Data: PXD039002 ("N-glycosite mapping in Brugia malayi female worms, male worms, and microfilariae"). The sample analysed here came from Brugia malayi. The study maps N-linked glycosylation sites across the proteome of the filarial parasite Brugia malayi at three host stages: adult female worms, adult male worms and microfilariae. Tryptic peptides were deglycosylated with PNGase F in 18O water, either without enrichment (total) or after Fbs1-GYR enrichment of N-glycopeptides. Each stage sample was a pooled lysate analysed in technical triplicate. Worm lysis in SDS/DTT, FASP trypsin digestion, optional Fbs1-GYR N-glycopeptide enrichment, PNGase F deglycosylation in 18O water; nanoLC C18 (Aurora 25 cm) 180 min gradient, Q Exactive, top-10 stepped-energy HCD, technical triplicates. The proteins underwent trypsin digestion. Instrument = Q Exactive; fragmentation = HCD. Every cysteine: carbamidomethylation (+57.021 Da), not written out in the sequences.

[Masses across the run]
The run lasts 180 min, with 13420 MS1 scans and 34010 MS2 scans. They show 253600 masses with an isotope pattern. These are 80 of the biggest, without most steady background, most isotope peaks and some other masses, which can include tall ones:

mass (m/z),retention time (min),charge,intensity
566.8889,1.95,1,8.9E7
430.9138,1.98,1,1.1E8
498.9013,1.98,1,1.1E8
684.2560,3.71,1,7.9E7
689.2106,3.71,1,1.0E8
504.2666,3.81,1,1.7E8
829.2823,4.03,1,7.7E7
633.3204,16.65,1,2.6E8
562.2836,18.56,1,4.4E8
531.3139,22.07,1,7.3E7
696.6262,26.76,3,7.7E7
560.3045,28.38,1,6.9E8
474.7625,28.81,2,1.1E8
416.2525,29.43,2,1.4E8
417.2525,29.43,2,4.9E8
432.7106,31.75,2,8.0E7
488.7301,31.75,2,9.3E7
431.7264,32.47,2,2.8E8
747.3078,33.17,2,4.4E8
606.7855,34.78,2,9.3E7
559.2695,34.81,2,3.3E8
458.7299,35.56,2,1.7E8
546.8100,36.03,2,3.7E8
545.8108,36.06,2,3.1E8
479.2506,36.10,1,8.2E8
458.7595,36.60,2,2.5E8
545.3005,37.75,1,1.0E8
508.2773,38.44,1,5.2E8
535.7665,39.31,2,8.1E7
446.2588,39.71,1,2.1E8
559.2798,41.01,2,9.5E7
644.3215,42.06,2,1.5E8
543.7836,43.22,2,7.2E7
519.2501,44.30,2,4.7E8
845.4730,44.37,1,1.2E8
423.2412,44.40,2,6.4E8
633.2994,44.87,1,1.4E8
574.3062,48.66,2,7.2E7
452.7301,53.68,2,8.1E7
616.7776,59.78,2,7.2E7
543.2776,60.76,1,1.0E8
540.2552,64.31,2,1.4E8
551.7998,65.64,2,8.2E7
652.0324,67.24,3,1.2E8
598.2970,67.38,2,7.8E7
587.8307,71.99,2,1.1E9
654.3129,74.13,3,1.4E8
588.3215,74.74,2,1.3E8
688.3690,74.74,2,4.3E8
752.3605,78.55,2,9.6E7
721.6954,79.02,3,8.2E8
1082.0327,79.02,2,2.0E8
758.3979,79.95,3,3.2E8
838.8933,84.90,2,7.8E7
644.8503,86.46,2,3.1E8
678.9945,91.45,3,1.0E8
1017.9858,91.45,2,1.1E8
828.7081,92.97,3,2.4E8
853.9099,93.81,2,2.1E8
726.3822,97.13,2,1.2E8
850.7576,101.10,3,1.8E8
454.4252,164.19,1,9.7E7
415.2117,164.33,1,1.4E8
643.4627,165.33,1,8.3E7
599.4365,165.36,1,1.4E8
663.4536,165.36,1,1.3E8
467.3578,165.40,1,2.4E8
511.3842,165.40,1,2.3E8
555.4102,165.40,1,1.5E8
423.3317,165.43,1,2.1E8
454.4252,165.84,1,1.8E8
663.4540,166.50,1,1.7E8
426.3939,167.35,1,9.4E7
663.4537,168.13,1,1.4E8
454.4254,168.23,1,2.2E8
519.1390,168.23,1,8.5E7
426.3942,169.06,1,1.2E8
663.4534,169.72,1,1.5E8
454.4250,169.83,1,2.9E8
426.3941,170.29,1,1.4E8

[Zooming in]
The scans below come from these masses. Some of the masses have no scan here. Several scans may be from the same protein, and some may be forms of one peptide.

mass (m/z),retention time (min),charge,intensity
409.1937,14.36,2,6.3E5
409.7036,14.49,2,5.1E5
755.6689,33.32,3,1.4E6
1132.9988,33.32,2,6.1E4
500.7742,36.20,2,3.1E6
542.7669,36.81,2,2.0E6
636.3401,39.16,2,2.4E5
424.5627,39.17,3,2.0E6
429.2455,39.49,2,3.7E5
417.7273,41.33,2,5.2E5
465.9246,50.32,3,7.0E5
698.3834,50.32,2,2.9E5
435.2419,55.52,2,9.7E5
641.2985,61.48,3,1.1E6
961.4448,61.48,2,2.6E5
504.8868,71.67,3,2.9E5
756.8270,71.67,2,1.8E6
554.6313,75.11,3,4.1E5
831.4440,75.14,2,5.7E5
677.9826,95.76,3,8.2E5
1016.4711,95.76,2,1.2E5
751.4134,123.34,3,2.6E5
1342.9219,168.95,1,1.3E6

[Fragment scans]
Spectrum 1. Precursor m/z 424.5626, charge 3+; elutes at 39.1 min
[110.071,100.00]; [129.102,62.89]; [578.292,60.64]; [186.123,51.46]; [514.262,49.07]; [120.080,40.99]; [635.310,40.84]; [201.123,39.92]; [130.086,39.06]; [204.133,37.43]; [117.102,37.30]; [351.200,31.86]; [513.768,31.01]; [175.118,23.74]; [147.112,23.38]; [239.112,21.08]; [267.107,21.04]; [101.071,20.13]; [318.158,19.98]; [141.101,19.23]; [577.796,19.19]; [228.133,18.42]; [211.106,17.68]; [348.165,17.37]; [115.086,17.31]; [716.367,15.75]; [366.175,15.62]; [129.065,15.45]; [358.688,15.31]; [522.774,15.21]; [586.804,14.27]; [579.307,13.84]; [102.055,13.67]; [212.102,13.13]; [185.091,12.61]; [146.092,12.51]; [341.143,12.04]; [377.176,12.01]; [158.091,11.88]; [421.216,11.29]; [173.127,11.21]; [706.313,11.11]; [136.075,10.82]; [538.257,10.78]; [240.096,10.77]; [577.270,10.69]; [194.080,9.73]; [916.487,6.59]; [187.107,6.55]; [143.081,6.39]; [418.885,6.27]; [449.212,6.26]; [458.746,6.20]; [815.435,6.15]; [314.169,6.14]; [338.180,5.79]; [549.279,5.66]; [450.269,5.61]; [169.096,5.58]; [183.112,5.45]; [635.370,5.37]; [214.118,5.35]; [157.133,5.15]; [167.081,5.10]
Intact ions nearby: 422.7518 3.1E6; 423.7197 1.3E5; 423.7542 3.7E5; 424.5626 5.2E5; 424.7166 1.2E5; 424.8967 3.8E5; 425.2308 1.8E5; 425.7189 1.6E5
Assignment: VQQTVHEVFGK (99%)
Peak identities: 101.071 [Q immonium] | 102.055 [E immonium] | 110.071 [H immonium] | 120.080 [F immonium] | 129.102 [y1-18] | 130.086 [y1-17] | 147.112 [y1] | 173.127 [TV-28 internal] | 183.112 [TV-18 internal] | 186.123 [y2-18] | 187.107 [y2-17] | 201.123 [TV internal] | 204.133 [y2] | 211.106 [b2-17] | 228.133 [b2] | 239.112 [HE-28 internal] | 267.107 [HE internal] | 338.180 [b3-18] | 348.165 [VHE-18 internal] | 351.200 [y3] | 358.688 [y6^2+] | 366.175 [VHE internal] | 418.885 [parent-17^3+] | 450.269 [y4] | 458.746 [y8^2+] | 513.768 [y9-18^2+] | 514.262 [y9-17^2+] | 522.774 [y9^2+] | 577.796 [y10-18^2+] | 578.292 [y10-17^2+] | 579.307 [y5] | 586.804 [y10^2+] | 716.367 [y6] | 815.435 [y7] | 916.487 [y8]

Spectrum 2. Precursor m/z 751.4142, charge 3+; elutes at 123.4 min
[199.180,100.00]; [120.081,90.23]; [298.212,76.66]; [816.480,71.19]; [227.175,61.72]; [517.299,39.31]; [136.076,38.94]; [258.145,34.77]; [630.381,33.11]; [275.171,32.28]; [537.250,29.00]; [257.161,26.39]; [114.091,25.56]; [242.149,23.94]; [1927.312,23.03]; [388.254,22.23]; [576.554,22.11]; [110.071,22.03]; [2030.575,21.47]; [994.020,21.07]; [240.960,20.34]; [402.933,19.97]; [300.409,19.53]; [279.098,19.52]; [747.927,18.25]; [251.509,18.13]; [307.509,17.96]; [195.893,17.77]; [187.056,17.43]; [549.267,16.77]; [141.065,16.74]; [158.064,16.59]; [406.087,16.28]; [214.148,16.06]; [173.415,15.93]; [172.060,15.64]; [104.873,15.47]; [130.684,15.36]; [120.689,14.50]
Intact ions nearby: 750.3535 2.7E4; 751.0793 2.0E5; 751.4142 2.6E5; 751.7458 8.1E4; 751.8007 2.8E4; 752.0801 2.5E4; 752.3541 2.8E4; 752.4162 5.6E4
Assignment: IIAVYDLGGGTFDISVLEIQK picked at isotope +1 (90%)
Peak identities: 120.081 [F immonium] | 136.076 [Y immonium] | 199.180 [a2] | 227.175 [b2] | 242.149 [IQ internal] | 257.161 [y2-18] | 258.145 [y2-17] | 275.171 [y2] | 279.098 [YD internal] | 298.212 [b3] | 388.254 [y3] | 517.299 [y4] | 630.381 [y5] | 816.480 [y7]

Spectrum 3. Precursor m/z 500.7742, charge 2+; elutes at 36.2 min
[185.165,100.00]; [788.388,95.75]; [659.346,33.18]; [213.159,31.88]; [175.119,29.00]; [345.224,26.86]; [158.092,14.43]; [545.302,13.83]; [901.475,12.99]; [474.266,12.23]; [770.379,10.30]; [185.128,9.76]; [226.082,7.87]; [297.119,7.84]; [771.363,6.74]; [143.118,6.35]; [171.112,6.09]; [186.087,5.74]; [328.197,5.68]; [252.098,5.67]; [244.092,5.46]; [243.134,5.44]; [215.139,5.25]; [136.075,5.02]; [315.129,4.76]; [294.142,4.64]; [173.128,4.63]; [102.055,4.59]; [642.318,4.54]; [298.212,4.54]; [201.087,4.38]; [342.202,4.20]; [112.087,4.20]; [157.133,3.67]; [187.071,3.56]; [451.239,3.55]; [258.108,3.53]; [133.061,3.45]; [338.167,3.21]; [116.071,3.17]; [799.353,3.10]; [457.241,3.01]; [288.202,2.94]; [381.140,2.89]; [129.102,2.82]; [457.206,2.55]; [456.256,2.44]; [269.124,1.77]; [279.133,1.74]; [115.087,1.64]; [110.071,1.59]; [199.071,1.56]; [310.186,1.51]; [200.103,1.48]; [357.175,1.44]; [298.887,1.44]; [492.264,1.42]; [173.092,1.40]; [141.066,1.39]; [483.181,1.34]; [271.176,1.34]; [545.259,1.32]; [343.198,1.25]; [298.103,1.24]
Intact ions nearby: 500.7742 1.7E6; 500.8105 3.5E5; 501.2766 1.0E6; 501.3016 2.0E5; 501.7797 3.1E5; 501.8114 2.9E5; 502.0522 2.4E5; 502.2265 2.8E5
Assignment: VIENAEGIR (99%)
Peak identities: 102.055 [E immonium] | 112.087 [R-17 immonium] | 143.118 [GI-28 internal] | 158.092 [y1-17] | 171.112 [GI internal] | 173.092 [AE-28 internal] | 175.119 [y1] | 185.165 [a2] | 186.087 [NA internal] | 187.071 [EG internal] | 201.087 [AE internal] | 213.159 [b2] | 215.139 [IE-28 internal] | 226.082 [EN-18 internal] | 243.134 [IE internal] | 244.092 [EN internal] | 258.108 [AEG internal] | 271.176 [y2-17] | 288.202 [y2] | 297.119 [ENA-18 internal] | 315.129 [ENA internal] | 328.197 [y3-17] | 342.202 [b3] | 345.224 [y3] | 357.175 [IEN internal] | 451.239 [y8^2+] | 456.256 [y4-18] | 457.241 [y4-17] | 474.266 [y4] | 492.264 [parent-17^2+] | 545.302 [y5] | 642.318 [y6-17] | 659.346 [y6] | 770.379 [y7-18] | 771.363 [y7-17] | 788.388 [y7] | 901.475 [y8]

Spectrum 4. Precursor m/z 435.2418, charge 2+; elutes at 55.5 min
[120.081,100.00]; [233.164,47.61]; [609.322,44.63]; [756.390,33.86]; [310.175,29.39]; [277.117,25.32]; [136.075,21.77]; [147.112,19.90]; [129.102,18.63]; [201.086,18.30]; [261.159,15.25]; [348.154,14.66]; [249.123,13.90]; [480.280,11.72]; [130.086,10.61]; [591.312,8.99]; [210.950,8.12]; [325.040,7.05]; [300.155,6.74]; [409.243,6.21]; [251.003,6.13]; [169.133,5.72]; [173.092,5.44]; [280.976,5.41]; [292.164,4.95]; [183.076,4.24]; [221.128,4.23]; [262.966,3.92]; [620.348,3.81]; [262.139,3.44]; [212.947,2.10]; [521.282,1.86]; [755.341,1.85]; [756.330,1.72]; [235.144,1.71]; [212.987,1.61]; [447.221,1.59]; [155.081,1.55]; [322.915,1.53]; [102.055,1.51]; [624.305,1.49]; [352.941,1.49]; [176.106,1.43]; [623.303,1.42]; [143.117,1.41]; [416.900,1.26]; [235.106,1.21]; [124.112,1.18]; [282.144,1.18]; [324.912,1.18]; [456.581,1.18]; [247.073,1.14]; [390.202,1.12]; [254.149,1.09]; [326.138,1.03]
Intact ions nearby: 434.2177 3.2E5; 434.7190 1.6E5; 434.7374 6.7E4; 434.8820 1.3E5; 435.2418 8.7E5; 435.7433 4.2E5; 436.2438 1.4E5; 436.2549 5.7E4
Assignment: LFEAVYK (95%)
Peak identities: 102.055 [E immonium] | 120.081 [F immonium] | 129.102 [y1-18] | 130.086 [y1-17] | 136.075 [Y immonium] | 147.112 [y1] | 173.092 [EA-28 internal] | 183.076 [EA-18 internal] | 201.086 [EA internal] | 233.164 [a2] | 249.123 [FE-28 internal] | 261.159 [b2] | 277.117 [FE internal] | 282.144 [EAV-18 internal] | 292.164 [y2-18] | 300.155 [EAV internal] | 310.175 [y2] | 348.154 [FEA internal] | 390.202 [b3] | 409.243 [y3] | 447.221 [FEAV internal] | 480.280 [y4] | 591.312 [y5-18] | 609.322 [y5] | 756.390 [y6]

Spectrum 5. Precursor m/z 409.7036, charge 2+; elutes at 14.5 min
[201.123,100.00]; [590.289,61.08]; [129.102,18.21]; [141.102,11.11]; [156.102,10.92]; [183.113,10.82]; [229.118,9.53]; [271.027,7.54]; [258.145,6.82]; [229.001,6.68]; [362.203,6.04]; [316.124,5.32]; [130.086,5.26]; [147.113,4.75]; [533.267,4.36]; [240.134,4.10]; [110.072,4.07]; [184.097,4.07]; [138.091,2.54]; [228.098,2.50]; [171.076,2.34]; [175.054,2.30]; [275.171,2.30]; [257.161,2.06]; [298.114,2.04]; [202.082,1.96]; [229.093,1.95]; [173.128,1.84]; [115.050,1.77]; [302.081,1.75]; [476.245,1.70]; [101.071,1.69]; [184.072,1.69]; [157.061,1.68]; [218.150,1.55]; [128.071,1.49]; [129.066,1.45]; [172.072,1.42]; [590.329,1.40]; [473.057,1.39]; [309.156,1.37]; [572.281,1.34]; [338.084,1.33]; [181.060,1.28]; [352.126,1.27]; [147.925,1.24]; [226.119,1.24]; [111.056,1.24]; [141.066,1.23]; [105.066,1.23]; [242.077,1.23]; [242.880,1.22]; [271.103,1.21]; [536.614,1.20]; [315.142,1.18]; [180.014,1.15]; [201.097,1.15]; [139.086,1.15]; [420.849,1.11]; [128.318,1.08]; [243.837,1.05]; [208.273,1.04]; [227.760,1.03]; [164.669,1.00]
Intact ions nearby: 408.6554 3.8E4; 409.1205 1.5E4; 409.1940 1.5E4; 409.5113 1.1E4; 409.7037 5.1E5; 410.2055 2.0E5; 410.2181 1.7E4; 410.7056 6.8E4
Assignment: DLGGNSQK (99%)
Peak identities: 101.071 [Q immonium] | 115.050 [GG internal] | 129.102 [y1-18] | 130.086 [y1-17] | 147.113 [y1] | 172.072 [GN internal] | 184.072 [NS-18 internal] | 201.123 [a2] | 202.082 [NS internal] | 229.093 [GGN internal] | 229.118 [b2] | 257.161 [y2-18] | 258.145 [a3] | 275.171 [y2] | 316.124 [GGNS internal] | 362.203 [y3] | 476.245 [y4] | 533.267 [y5] | 572.281 [y6-18] | 590.289 [y6]

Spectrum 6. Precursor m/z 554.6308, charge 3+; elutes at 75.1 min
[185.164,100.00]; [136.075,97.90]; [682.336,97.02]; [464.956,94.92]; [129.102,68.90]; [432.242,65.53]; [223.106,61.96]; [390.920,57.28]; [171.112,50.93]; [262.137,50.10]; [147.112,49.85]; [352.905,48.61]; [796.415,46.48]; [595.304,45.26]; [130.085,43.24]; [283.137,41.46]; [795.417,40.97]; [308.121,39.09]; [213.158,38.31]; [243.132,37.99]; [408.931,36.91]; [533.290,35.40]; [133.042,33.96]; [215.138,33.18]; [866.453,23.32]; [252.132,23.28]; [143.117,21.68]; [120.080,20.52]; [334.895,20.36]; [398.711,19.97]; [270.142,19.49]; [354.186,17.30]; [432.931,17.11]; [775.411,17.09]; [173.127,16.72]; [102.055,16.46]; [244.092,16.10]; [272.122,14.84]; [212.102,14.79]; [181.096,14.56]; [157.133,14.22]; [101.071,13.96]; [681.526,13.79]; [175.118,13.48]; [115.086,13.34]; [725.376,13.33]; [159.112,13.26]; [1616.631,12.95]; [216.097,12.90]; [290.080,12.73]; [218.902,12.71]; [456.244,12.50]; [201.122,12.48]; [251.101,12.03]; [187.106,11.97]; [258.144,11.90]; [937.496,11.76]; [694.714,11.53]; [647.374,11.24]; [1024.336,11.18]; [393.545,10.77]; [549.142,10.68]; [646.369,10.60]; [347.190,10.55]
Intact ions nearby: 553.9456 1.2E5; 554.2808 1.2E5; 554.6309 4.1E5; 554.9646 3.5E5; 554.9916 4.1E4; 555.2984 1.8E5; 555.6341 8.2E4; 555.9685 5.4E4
Assignment: VINEPTAAALSYGLDK (99%)
Peak identities: 102.055 [E immonium] | 129.102 [y1-18] | 130.085 [y1-17] | 136.075 [Y immonium] | 147.112 [y1] | 185.164 [a2] | 213.158 [b2] | 252.132 [PTA-18 internal] | 262.137 [y2] | 270.142 [PTA internal] | 308.121 [SYG internal] | 432.242 [y4] | 456.244 [b4] | 595.304 [y5] | 682.336 [y6] | 725.376 [b7] | 795.417 [y7] | 796.415 [b8] | 866.453 [y8] | 937.496 [y9]

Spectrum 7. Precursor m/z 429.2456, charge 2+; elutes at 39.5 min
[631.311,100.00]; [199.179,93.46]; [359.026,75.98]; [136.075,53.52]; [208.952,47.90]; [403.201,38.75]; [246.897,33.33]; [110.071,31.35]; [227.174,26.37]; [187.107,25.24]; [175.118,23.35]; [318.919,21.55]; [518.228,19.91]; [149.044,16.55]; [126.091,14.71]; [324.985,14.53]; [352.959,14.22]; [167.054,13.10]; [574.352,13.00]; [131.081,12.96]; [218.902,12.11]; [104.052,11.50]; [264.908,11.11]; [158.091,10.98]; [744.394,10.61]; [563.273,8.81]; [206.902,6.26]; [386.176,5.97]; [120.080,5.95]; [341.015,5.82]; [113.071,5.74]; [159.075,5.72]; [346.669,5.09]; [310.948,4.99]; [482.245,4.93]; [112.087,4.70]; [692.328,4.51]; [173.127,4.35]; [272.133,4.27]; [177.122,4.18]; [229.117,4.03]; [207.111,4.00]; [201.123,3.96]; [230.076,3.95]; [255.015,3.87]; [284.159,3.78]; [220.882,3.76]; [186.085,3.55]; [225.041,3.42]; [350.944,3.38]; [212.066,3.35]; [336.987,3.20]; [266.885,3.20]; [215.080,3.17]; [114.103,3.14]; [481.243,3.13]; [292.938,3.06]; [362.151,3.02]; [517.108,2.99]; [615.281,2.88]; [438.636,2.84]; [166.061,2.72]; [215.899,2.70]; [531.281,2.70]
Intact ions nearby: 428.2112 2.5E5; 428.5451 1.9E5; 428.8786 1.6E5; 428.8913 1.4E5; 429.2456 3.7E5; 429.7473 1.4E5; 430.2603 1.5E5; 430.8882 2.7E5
Assignment: LILDNNR (98%)
Peak identities: 112.087 [R-17 immonium] | 158.091 [y1-17] | 175.118 [y1] | 199.179 [a2] | 227.174 [b2] | 272.133 [y2-17] | 386.176 [y3-17] | 403.201 [y3] | 518.228 [y4] | 631.311 [y5] | 744.394 [y6]

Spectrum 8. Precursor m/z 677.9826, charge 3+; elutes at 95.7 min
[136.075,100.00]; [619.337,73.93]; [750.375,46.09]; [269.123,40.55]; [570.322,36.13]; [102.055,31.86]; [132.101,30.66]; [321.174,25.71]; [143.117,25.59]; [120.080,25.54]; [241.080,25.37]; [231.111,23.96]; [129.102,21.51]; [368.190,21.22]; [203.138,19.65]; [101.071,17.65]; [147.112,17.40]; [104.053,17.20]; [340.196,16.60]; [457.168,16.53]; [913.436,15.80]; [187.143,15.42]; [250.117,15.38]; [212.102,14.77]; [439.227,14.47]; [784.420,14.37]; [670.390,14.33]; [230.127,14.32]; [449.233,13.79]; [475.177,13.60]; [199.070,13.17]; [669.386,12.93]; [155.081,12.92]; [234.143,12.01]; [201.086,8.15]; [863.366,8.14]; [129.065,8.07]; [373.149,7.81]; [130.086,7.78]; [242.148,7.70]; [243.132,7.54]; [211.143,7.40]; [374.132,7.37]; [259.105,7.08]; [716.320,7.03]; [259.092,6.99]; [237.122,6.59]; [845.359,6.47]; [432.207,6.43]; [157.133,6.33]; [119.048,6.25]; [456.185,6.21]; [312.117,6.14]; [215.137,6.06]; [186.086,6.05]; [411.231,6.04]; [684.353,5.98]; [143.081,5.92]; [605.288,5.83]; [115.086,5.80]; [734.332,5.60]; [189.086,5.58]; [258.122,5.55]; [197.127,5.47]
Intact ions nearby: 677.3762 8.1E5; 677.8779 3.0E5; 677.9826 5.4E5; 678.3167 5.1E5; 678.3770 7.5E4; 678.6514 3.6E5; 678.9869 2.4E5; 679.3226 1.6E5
Assignment: QFDTLEEAANYMGIQSSK (99%)
Peak identities: 101.071 [a1] | 102.055 [E immonium] | 104.053 [M immonium] | 115.086 [AA-28 internal] | 120.080 [F immonium] | 129.102 [y1-18] | 130.086 [y1-17] | 136.075 [Y immonium] | 143.081 [AA internal] | 147.112 [y1] | 186.086 [AN internal] | 187.143 [TL-28 internal] | 197.127 [TL-18 internal] | 201.086 [EA internal] | 215.137 [TL internal] | 234.143 [y2] | 241.080 [EE-18 internal] | 242.148 [IQ internal] | 243.132 [LE internal] | 258.122 [b2-18] | 259.092 [EE internal] | 259.105 [b2-17] | 321.174 [y3] | 373.149 [b3-18] | 374.132 [b3-17] | 432.207 [y4-17] | 449.233 [y4] | 475.177 [b4-17] | 605.288 [b5] | 619.337 [y6] | 716.320 [b6-18] | 734.332 [b6] | 750.375 [y7] | 845.359 [b7-18] | 863.366 [b7] | 913.436 [y8]

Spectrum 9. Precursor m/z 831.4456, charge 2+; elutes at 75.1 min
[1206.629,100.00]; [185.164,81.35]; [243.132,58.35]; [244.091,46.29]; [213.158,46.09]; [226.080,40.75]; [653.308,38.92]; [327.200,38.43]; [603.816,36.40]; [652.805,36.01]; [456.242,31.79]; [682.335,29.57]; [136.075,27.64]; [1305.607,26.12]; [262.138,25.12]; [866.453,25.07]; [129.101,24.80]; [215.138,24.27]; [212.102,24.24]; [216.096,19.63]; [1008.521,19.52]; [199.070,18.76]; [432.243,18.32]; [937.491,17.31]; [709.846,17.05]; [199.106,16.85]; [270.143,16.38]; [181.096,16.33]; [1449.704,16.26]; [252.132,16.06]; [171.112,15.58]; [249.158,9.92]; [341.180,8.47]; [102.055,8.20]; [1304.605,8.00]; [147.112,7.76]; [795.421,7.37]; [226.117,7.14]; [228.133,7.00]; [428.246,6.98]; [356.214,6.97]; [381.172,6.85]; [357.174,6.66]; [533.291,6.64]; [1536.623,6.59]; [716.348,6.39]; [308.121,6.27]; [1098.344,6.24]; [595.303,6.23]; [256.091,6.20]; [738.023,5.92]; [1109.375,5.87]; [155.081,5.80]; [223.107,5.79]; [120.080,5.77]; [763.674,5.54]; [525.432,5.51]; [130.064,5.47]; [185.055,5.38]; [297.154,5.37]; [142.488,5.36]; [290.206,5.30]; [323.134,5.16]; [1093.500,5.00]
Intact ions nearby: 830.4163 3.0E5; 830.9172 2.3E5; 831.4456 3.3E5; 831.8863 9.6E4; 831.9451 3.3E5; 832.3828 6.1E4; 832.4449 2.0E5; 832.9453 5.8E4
The same neutral mass as scan 6, in a different charge state and at about the same time. The peaks in common include that scan's y1, y2, y4, y5, y6, y7, y8 and y9.
Assignment: VINEPTAAALSYGLDK (90%)
Peak identities: 102.055 [E immonium] | 129.101 [y1-18] | 136.075 [Y immonium] | 147.112 [y1] | 171.112 [GL internal] | 181.096 [PT-18 internal] | 185.164 [a2] | 199.106 [PT internal] | 213.158 [b2] | 216.096 [NE-28 internal] | 226.080 [NE-18 internal] | 228.133 [IN internal] | 244.091 [NE internal] | 252.132 [PTA-18 internal] | 262.138 [y2] | 270.143 [PTA internal] | 308.121 [SYG internal] | 327.200 [b3] | 341.180 [PTAA internal] | 357.174 [INE internal] | 428.246 [a4] | 432.243 [y4] | 456.242 [b4] | 595.303 [y5] | 603.816 [y12^2+] | 682.335 [y6] | 716.348 [y14-18^2+] | 795.421 [y7] | 866.453 [y8] | 937.491 [y9] | 1008.521 [y10] | 1206.629 [y12] | 1449.704 [y14]

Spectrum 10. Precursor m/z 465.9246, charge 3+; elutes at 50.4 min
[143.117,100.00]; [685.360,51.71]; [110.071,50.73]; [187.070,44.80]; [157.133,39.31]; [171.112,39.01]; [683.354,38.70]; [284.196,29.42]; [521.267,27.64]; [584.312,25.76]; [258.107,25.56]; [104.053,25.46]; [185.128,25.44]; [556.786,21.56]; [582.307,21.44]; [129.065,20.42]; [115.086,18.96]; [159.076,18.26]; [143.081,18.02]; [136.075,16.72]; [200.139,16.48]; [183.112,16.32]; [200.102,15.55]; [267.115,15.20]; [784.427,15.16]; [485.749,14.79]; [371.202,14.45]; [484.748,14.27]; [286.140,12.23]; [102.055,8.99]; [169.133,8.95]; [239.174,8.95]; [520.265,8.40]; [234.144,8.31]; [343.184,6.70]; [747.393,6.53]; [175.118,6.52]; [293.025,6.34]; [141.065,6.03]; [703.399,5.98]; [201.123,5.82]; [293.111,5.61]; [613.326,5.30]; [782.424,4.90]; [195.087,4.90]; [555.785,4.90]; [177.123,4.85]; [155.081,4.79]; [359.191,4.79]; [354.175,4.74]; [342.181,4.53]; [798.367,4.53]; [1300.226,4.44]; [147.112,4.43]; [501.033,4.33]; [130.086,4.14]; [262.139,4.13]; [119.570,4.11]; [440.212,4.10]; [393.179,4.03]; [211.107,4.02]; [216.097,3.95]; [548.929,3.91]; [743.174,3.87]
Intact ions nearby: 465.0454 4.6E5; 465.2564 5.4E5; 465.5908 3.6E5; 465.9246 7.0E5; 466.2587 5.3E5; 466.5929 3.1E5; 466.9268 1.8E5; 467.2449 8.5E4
Assignment: GLLAAGEVTGGVHGR picked at isotope +2 (99%)
Peak identities: 102.055 [E immonium] | 110.071 [H immonium] | 143.117 [a2] | 171.112 [b2] | 175.118 [y1] | 200.102 [AAG internal] | 216.097 [TGG internal] | 258.107 [AGE internal] | 284.196 [b3] | 286.140 [GEV internal] | 342.181 [y7^2+] | 484.748 [y10^2+] | 520.265 [y11^2+] | 555.785 [y12^2+] | 582.307 [y6] | 683.354 [y7] | 782.424 [y8]

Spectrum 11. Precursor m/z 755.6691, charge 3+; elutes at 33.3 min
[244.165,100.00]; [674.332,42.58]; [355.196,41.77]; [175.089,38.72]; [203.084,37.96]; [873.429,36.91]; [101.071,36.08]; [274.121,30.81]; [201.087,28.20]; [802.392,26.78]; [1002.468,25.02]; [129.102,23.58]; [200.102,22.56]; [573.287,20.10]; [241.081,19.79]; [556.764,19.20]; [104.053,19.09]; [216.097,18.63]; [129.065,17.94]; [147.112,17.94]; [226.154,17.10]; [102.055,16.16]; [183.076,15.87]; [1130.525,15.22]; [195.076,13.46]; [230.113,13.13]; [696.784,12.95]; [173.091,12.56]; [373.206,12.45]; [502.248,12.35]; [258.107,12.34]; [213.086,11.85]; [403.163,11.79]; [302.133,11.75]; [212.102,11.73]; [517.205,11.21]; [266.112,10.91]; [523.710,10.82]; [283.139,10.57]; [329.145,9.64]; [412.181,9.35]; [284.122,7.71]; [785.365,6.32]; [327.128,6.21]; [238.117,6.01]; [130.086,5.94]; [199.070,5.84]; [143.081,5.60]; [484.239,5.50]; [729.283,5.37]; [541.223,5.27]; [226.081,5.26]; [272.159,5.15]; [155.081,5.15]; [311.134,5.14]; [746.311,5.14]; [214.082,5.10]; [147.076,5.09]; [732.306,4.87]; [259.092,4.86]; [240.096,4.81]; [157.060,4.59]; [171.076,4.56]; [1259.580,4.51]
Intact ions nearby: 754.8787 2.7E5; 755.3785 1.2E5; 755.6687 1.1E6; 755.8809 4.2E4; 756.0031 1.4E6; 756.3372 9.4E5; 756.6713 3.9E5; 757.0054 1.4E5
Assignment: MAAENTQSSSGAQEAQTAEEPK (99%)
Peak identities: 101.071 [Q immonium] | 102.055 [E immonium] | 104.053 [M immonium] | 129.065 [GA internal] | 129.102 [y1-18] | 130.086 [y1-17] | 143.081 [AA internal] | 147.112 [y1] | 155.081 [TA-18 internal] | 173.091 [TA internal] | 175.089 [a2] | 183.076 [AE-18 internal] | 200.102 [AQ internal] | 201.087 [AE internal] | 203.084 [b2] | 212.102 [TQ-18 internal] | 216.097 [NT internal] | 226.154 [y2-18] | 230.113 [TQ internal] | 240.096 [QE-18 internal] | 241.081 [EE-18 internal] | 244.165 [y2] | 258.107 [QE internal] | 259.092 [EE internal] | 274.121 [b3] | 284.122 [TAE-18 internal] | 302.133 [TAE internal] | 311.134 [AQE-18 internal] | 329.145 [AQE internal] | 355.196 [y3-18] | 373.206 [y3] | 403.163 [b4] | 484.239 [y4-18] | 502.248 [y4] | 517.205 [b5] | 556.764 [y10-18^2+] | 573.287 [y5] | 674.332 [y6] | 729.283 [b7-17] | 746.311 [b7] | 785.365 [y7-17] | 802.392 [y7] | 873.429 [y8] | 1002.468 [y9] | 1130.525 [y10]

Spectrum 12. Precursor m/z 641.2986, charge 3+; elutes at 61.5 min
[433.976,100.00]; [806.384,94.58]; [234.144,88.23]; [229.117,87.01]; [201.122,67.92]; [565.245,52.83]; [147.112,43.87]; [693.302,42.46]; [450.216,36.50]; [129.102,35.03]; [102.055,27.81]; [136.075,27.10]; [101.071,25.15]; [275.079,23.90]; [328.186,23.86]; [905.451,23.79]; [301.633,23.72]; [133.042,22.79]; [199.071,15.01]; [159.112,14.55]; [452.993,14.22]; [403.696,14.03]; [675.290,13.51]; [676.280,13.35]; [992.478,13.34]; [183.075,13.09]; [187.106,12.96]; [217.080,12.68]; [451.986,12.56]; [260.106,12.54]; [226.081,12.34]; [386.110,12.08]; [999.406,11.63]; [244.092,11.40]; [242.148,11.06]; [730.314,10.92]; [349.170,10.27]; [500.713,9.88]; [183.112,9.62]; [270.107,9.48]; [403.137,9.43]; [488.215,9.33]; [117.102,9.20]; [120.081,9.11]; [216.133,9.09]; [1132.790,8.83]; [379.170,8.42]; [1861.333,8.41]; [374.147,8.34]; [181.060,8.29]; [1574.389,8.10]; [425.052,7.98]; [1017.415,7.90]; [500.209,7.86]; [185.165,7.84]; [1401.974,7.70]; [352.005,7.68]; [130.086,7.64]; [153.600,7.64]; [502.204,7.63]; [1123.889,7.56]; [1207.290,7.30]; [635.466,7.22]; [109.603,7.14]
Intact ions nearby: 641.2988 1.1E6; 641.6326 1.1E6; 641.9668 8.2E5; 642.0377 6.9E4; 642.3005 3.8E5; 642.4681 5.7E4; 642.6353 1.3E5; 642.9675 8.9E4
Assignment: VEVCNQAESVIQDTDSK (99%)
Peak identities: 101.071 [Q immonium] | 102.055 [E immonium] | 129.102 [y1-18] | 130.086 [y1-17] | 133.042 [C(cam) immonium] | 147.112 [y1] | 159.112 [SV-28 internal] | 187.106 [SV internal] | 199.071 [ES-18 internal] | 201.122 [a2] | 216.133 [y2-18] | 217.080 [ES internal] | 229.117 [b2] | 234.144 [y2] | 242.148 [IQ internal] | 244.092 [QD internal] | 260.106 [VC internal] | 275.079 [CN internal] | 328.186 [b3] | 349.170 [y3] | 374.147 [VCN internal] | 403.137 [CNQ internal] | 403.696 [y7^2+] | 450.216 [y4] | 488.215 [b4] | 502.204 [VCNQ internal] | 565.245 [y5] | 675.290 [y6-18] | 676.280 [y6-17] | 693.302 [y6] | 730.314 [b6] | 806.384 [y7] | 905.451 [y8] | 992.478 [y9] | 999.406 [b9-18]

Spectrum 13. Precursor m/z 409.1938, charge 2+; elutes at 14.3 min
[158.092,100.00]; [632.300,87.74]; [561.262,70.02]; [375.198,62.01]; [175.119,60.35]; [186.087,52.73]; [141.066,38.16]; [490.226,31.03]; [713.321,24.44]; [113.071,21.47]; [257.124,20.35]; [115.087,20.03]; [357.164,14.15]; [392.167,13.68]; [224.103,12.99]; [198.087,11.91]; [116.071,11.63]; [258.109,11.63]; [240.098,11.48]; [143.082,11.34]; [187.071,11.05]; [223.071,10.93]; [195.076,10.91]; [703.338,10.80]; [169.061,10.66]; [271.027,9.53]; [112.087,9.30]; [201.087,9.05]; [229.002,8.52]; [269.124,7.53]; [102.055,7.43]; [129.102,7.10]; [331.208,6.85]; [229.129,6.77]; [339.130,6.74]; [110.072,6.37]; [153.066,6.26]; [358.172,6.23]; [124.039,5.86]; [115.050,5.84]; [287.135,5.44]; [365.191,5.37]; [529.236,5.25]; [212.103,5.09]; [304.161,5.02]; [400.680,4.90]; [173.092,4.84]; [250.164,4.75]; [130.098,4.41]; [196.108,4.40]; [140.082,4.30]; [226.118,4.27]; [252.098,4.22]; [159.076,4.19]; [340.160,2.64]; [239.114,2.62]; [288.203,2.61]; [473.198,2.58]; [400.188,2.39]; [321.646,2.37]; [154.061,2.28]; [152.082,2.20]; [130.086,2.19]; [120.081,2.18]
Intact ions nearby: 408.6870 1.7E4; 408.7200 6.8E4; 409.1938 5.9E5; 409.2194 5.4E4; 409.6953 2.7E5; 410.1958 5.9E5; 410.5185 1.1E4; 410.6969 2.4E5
Assignment: NAAADAER (99%)
Peak identities: 102.055 [E immonium] | 112.087 [R-17 immonium] | 115.087 [AA-28 internal] | 143.082 [AA internal] | 158.092 [a2] | 159.076 [AD-28 internal] | 169.061 [b2-17] | 173.092 [AE-28 internal] | 175.119 [y1] | 186.087 [b2] | 187.071 [AD internal] | 201.087 [AE internal] | 229.129 [a3] | 239.114 [b3-18] | 240.098 [b3-17] | 257.124 [b3] | 258.109 [AAD internal] | 287.135 [y2-17] | 304.161 [y2] | 358.172 [y3-17] | 375.198 [y3] | 400.188 [parent-18^2+] | 400.680 [parent-17^2+] | 473.198 [y4-17] | 490.226 [y4] | 561.262 [y5] | 632.300 [y6] | 703.338 [y7]

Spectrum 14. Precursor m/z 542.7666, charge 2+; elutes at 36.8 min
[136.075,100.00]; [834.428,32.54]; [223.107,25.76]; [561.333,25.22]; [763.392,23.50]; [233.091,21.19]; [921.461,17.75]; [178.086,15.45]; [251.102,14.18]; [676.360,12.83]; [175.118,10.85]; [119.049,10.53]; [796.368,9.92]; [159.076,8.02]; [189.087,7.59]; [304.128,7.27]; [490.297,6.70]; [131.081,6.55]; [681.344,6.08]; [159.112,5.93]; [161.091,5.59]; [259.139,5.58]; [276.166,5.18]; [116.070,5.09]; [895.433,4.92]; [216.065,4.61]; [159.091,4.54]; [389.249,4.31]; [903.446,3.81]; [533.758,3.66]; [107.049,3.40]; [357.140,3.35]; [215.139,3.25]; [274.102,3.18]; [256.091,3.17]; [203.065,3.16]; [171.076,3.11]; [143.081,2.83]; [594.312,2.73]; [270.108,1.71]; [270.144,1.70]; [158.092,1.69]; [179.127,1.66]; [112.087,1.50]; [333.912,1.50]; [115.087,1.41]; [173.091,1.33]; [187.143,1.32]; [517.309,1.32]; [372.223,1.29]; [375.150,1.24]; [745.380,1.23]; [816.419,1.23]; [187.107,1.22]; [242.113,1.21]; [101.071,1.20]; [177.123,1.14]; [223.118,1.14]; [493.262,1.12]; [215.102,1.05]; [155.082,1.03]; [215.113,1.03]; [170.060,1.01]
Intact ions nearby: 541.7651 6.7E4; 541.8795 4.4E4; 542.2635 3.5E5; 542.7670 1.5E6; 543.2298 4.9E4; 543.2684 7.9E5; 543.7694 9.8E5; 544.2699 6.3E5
Assignment: YSASDATLTR (99%)
Peak identities: 112.087 [R-17 immonium] | 131.081 [SA-28 internal] | 136.075 [Y immonium] | 155.082 [AT-18 internal] | 158.092 [y1-17] | 159.076 [SA internal] | 173.091 [AT internal] | 175.118 [y1] | 187.143 [TL-28 internal] | 203.065 [SD internal] | 215.139 [TL internal] | 223.107 [a2] | 233.091 [b2-18] | 251.102 [b2] | 256.091 [ASD-18 internal] | 259.139 [y2-17] | 274.102 [ASD internal] | 276.166 [y2] | 304.128 [b3-18] | 372.223 [y3-17] | 375.150 [SDAT internal] | 389.249 [y3] | 490.297 [y4] | 533.758 [parent-18^2+] | 561.333 [y5] | 676.360 [y6] | 745.380 [y7-18] | 763.392 [y7] | 816.419 [y8-18] | 834.428 [y8] | 903.446 [y9-18] | 921.461 [y9]

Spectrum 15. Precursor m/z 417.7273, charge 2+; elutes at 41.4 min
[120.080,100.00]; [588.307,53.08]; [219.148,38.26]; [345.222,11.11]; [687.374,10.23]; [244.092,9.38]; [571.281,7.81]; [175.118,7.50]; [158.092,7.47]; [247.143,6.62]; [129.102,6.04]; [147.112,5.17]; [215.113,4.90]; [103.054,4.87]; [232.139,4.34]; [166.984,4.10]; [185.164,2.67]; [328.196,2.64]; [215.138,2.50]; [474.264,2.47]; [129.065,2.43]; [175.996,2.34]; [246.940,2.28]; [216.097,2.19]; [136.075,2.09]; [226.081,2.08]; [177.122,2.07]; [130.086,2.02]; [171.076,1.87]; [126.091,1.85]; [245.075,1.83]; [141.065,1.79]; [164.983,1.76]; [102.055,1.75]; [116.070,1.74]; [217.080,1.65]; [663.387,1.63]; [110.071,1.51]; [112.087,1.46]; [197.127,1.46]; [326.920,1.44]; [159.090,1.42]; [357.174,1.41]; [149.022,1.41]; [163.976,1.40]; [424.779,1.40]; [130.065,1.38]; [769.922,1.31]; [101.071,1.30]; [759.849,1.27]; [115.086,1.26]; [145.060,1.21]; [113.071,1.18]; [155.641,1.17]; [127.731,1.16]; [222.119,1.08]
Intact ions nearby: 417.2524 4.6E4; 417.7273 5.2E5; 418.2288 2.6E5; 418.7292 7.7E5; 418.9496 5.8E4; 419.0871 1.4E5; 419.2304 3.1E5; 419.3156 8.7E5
Assignment: FVNELGR (99%)
Peak identities: 102.055 [E immonium] | 112.087 [R-17 immonium] | 120.080 [F immonium] | 158.092 [y1-17] | 175.118 [y1] | 215.113 [y2-17] | 216.097 [NE-28 internal] | 219.148 [a2] | 226.081 [NE-18 internal] | 232.139 [y2] | 244.092 [NE internal] | 247.143 [b2] | 328.196 [y3-17] | 345.222 [y3] | 357.174 [NEL internal] | 474.264 [y4] | 571.281 [y5-17] | 588.307 [y5] | 687.374 [y6]

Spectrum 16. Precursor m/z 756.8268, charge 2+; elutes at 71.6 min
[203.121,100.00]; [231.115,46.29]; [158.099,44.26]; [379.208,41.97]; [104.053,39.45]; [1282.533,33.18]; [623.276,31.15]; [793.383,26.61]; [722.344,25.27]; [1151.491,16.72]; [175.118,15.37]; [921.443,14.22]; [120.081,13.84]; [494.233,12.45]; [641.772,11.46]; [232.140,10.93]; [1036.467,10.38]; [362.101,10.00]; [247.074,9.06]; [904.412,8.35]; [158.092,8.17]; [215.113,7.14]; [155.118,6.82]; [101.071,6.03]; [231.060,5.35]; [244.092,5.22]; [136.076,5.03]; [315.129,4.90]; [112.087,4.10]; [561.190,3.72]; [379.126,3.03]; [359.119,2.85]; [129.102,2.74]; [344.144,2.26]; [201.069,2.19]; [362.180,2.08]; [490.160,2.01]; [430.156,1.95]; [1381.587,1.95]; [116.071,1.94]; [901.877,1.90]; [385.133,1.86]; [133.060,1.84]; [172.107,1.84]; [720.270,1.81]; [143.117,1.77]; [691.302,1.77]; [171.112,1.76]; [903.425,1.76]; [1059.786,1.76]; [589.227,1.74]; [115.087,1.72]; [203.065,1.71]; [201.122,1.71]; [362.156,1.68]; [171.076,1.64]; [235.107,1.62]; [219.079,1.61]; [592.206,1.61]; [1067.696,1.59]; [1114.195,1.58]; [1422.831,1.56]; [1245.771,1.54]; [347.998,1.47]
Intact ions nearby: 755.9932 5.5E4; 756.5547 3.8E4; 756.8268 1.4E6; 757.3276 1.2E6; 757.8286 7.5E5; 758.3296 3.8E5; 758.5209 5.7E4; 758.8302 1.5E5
Assignment: MVMDDQAVEDFGR (99%)
Peak identities: 101.071 [Q immonium] | 104.053 [M immonium] | 112.087 [R-17 immonium] | 120.081 [F immonium] | 143.117 [AV-28 internal] | 158.092 [y1-17] | 171.112 [AV internal] | 175.118 [y1] | 203.065 [DD-28 internal] | 203.121 [a2] | 215.113 [y2-17] | 219.079 [MD-28 internal] | 231.060 [DD internal] | 231.115 [b2] | 232.140 [y2] | 244.092 [DQ internal] | 247.074 [MD internal] | 315.129 [DQA internal] | 344.144 [b3-18] | 359.119 [DDQ internal] | 362.101 [MDD internal] | 362.156 [b3] | 362.180 [y3-17] | 379.208 [y3] | 430.156 [DDQA internal] | 490.160 [MDDQ internal] | 494.233 [y4] | 592.206 [b5] | 623.276 [y5] | 641.772 [y11^2+] | 691.302 [y12^2+] | 720.270 [b6] | 722.344 [y6] | 793.383 [y7] | 903.425 [y8-18] | 904.412 [y8-17] | 921.443 [y8] | 1036.467 [y9] | 1151.491 [y10] | 1282.533 [y11]

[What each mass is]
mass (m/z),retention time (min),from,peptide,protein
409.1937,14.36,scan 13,NAAADAER,bma-hsp-6
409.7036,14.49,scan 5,DLGGNSQK,fumarate reductase (NADH) (A0A4E9EZ85)
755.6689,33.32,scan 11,MAAENTQSSSGAQEAQTAEEPK,bma-hsp-6
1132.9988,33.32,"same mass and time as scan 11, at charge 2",MAAENTQSSSGAQEAQTAEEPK,bma-hsp-6
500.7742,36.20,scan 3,VIENAEGIR,bma-hsp-6
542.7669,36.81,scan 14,YSASDATLTR,fumarate reductase (NADH) (A0A4E9EZ85)
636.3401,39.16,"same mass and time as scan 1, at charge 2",VQQTVHEVFGK,bma-hsp-6
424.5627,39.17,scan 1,VQQTVHEVFGK,bma-hsp-6
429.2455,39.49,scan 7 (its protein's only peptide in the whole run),LILDNNR,Bma-sym-1 (rests on one peptide)
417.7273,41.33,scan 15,FVNELGR,fumarate reductase (NADH) (A0A4E9EZ85)
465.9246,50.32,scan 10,GLLAAGEVTGGVHGR picked at isotope +2,fumarate reductase (NADH) (A0A4E9EZ85)
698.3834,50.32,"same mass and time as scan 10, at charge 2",GLLAAGEVTGGVHGR picked at isotope +2,fumarate reductase (NADH) (A0A4E9EZ85)
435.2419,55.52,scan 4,LFEAVYK,bma-hsp-6
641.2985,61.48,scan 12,VEVCNQAESVIQDTDSK,bma-hsp-6
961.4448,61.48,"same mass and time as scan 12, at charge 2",VEVCNQAESVIQDTDSK,bma-hsp-6
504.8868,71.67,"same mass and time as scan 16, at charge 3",MVMDDQAVEDFGR,fumarate reductase (NADH) (A0A4E9EZ85)
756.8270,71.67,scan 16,MVMDDQAVEDFGR,fumarate reductase (NADH) (A0A4E9EZ85)
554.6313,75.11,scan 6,VINEPTAAALSYGLDK,bma-hsp-6
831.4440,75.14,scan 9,VINEPTAAALSYGLDK,bma-hsp-6
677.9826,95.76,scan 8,QFDTLEEAANYMGIQSSK,fumarate reductase (NADH) (A0A4E9EZ85)
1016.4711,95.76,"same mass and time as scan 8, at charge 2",QFDTLEEAANYMGIQSSK,fumarate reductase (NADH) (A0A4E9EZ85)
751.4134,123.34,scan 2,IIAVYDLGGGTFDISVLEIQK picked at isotope +1,bma-hsp-6
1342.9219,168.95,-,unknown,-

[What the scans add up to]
- Scans 1, 2, 3, 4, 6, 9, 11, 12 and 13: 8 peptides of Bm13662, isoform a (bma-hsp-6, A0A0H5S7C6). These scans cover residues 65-73, 207-222, 227-247, 383-393, 556-563, 567-583, 635-641 and 643-664 of its 669 residues.
- Scans 5, 8, 10, 14, 15 and 16: 6 peptides of fumarate reductase (NADH) (Bm4209, A0A4E9EZ85). These scans cover residues 72-79, 344-350, 375-387, 402-419, 490-504 and 531-540 of its 543 residues.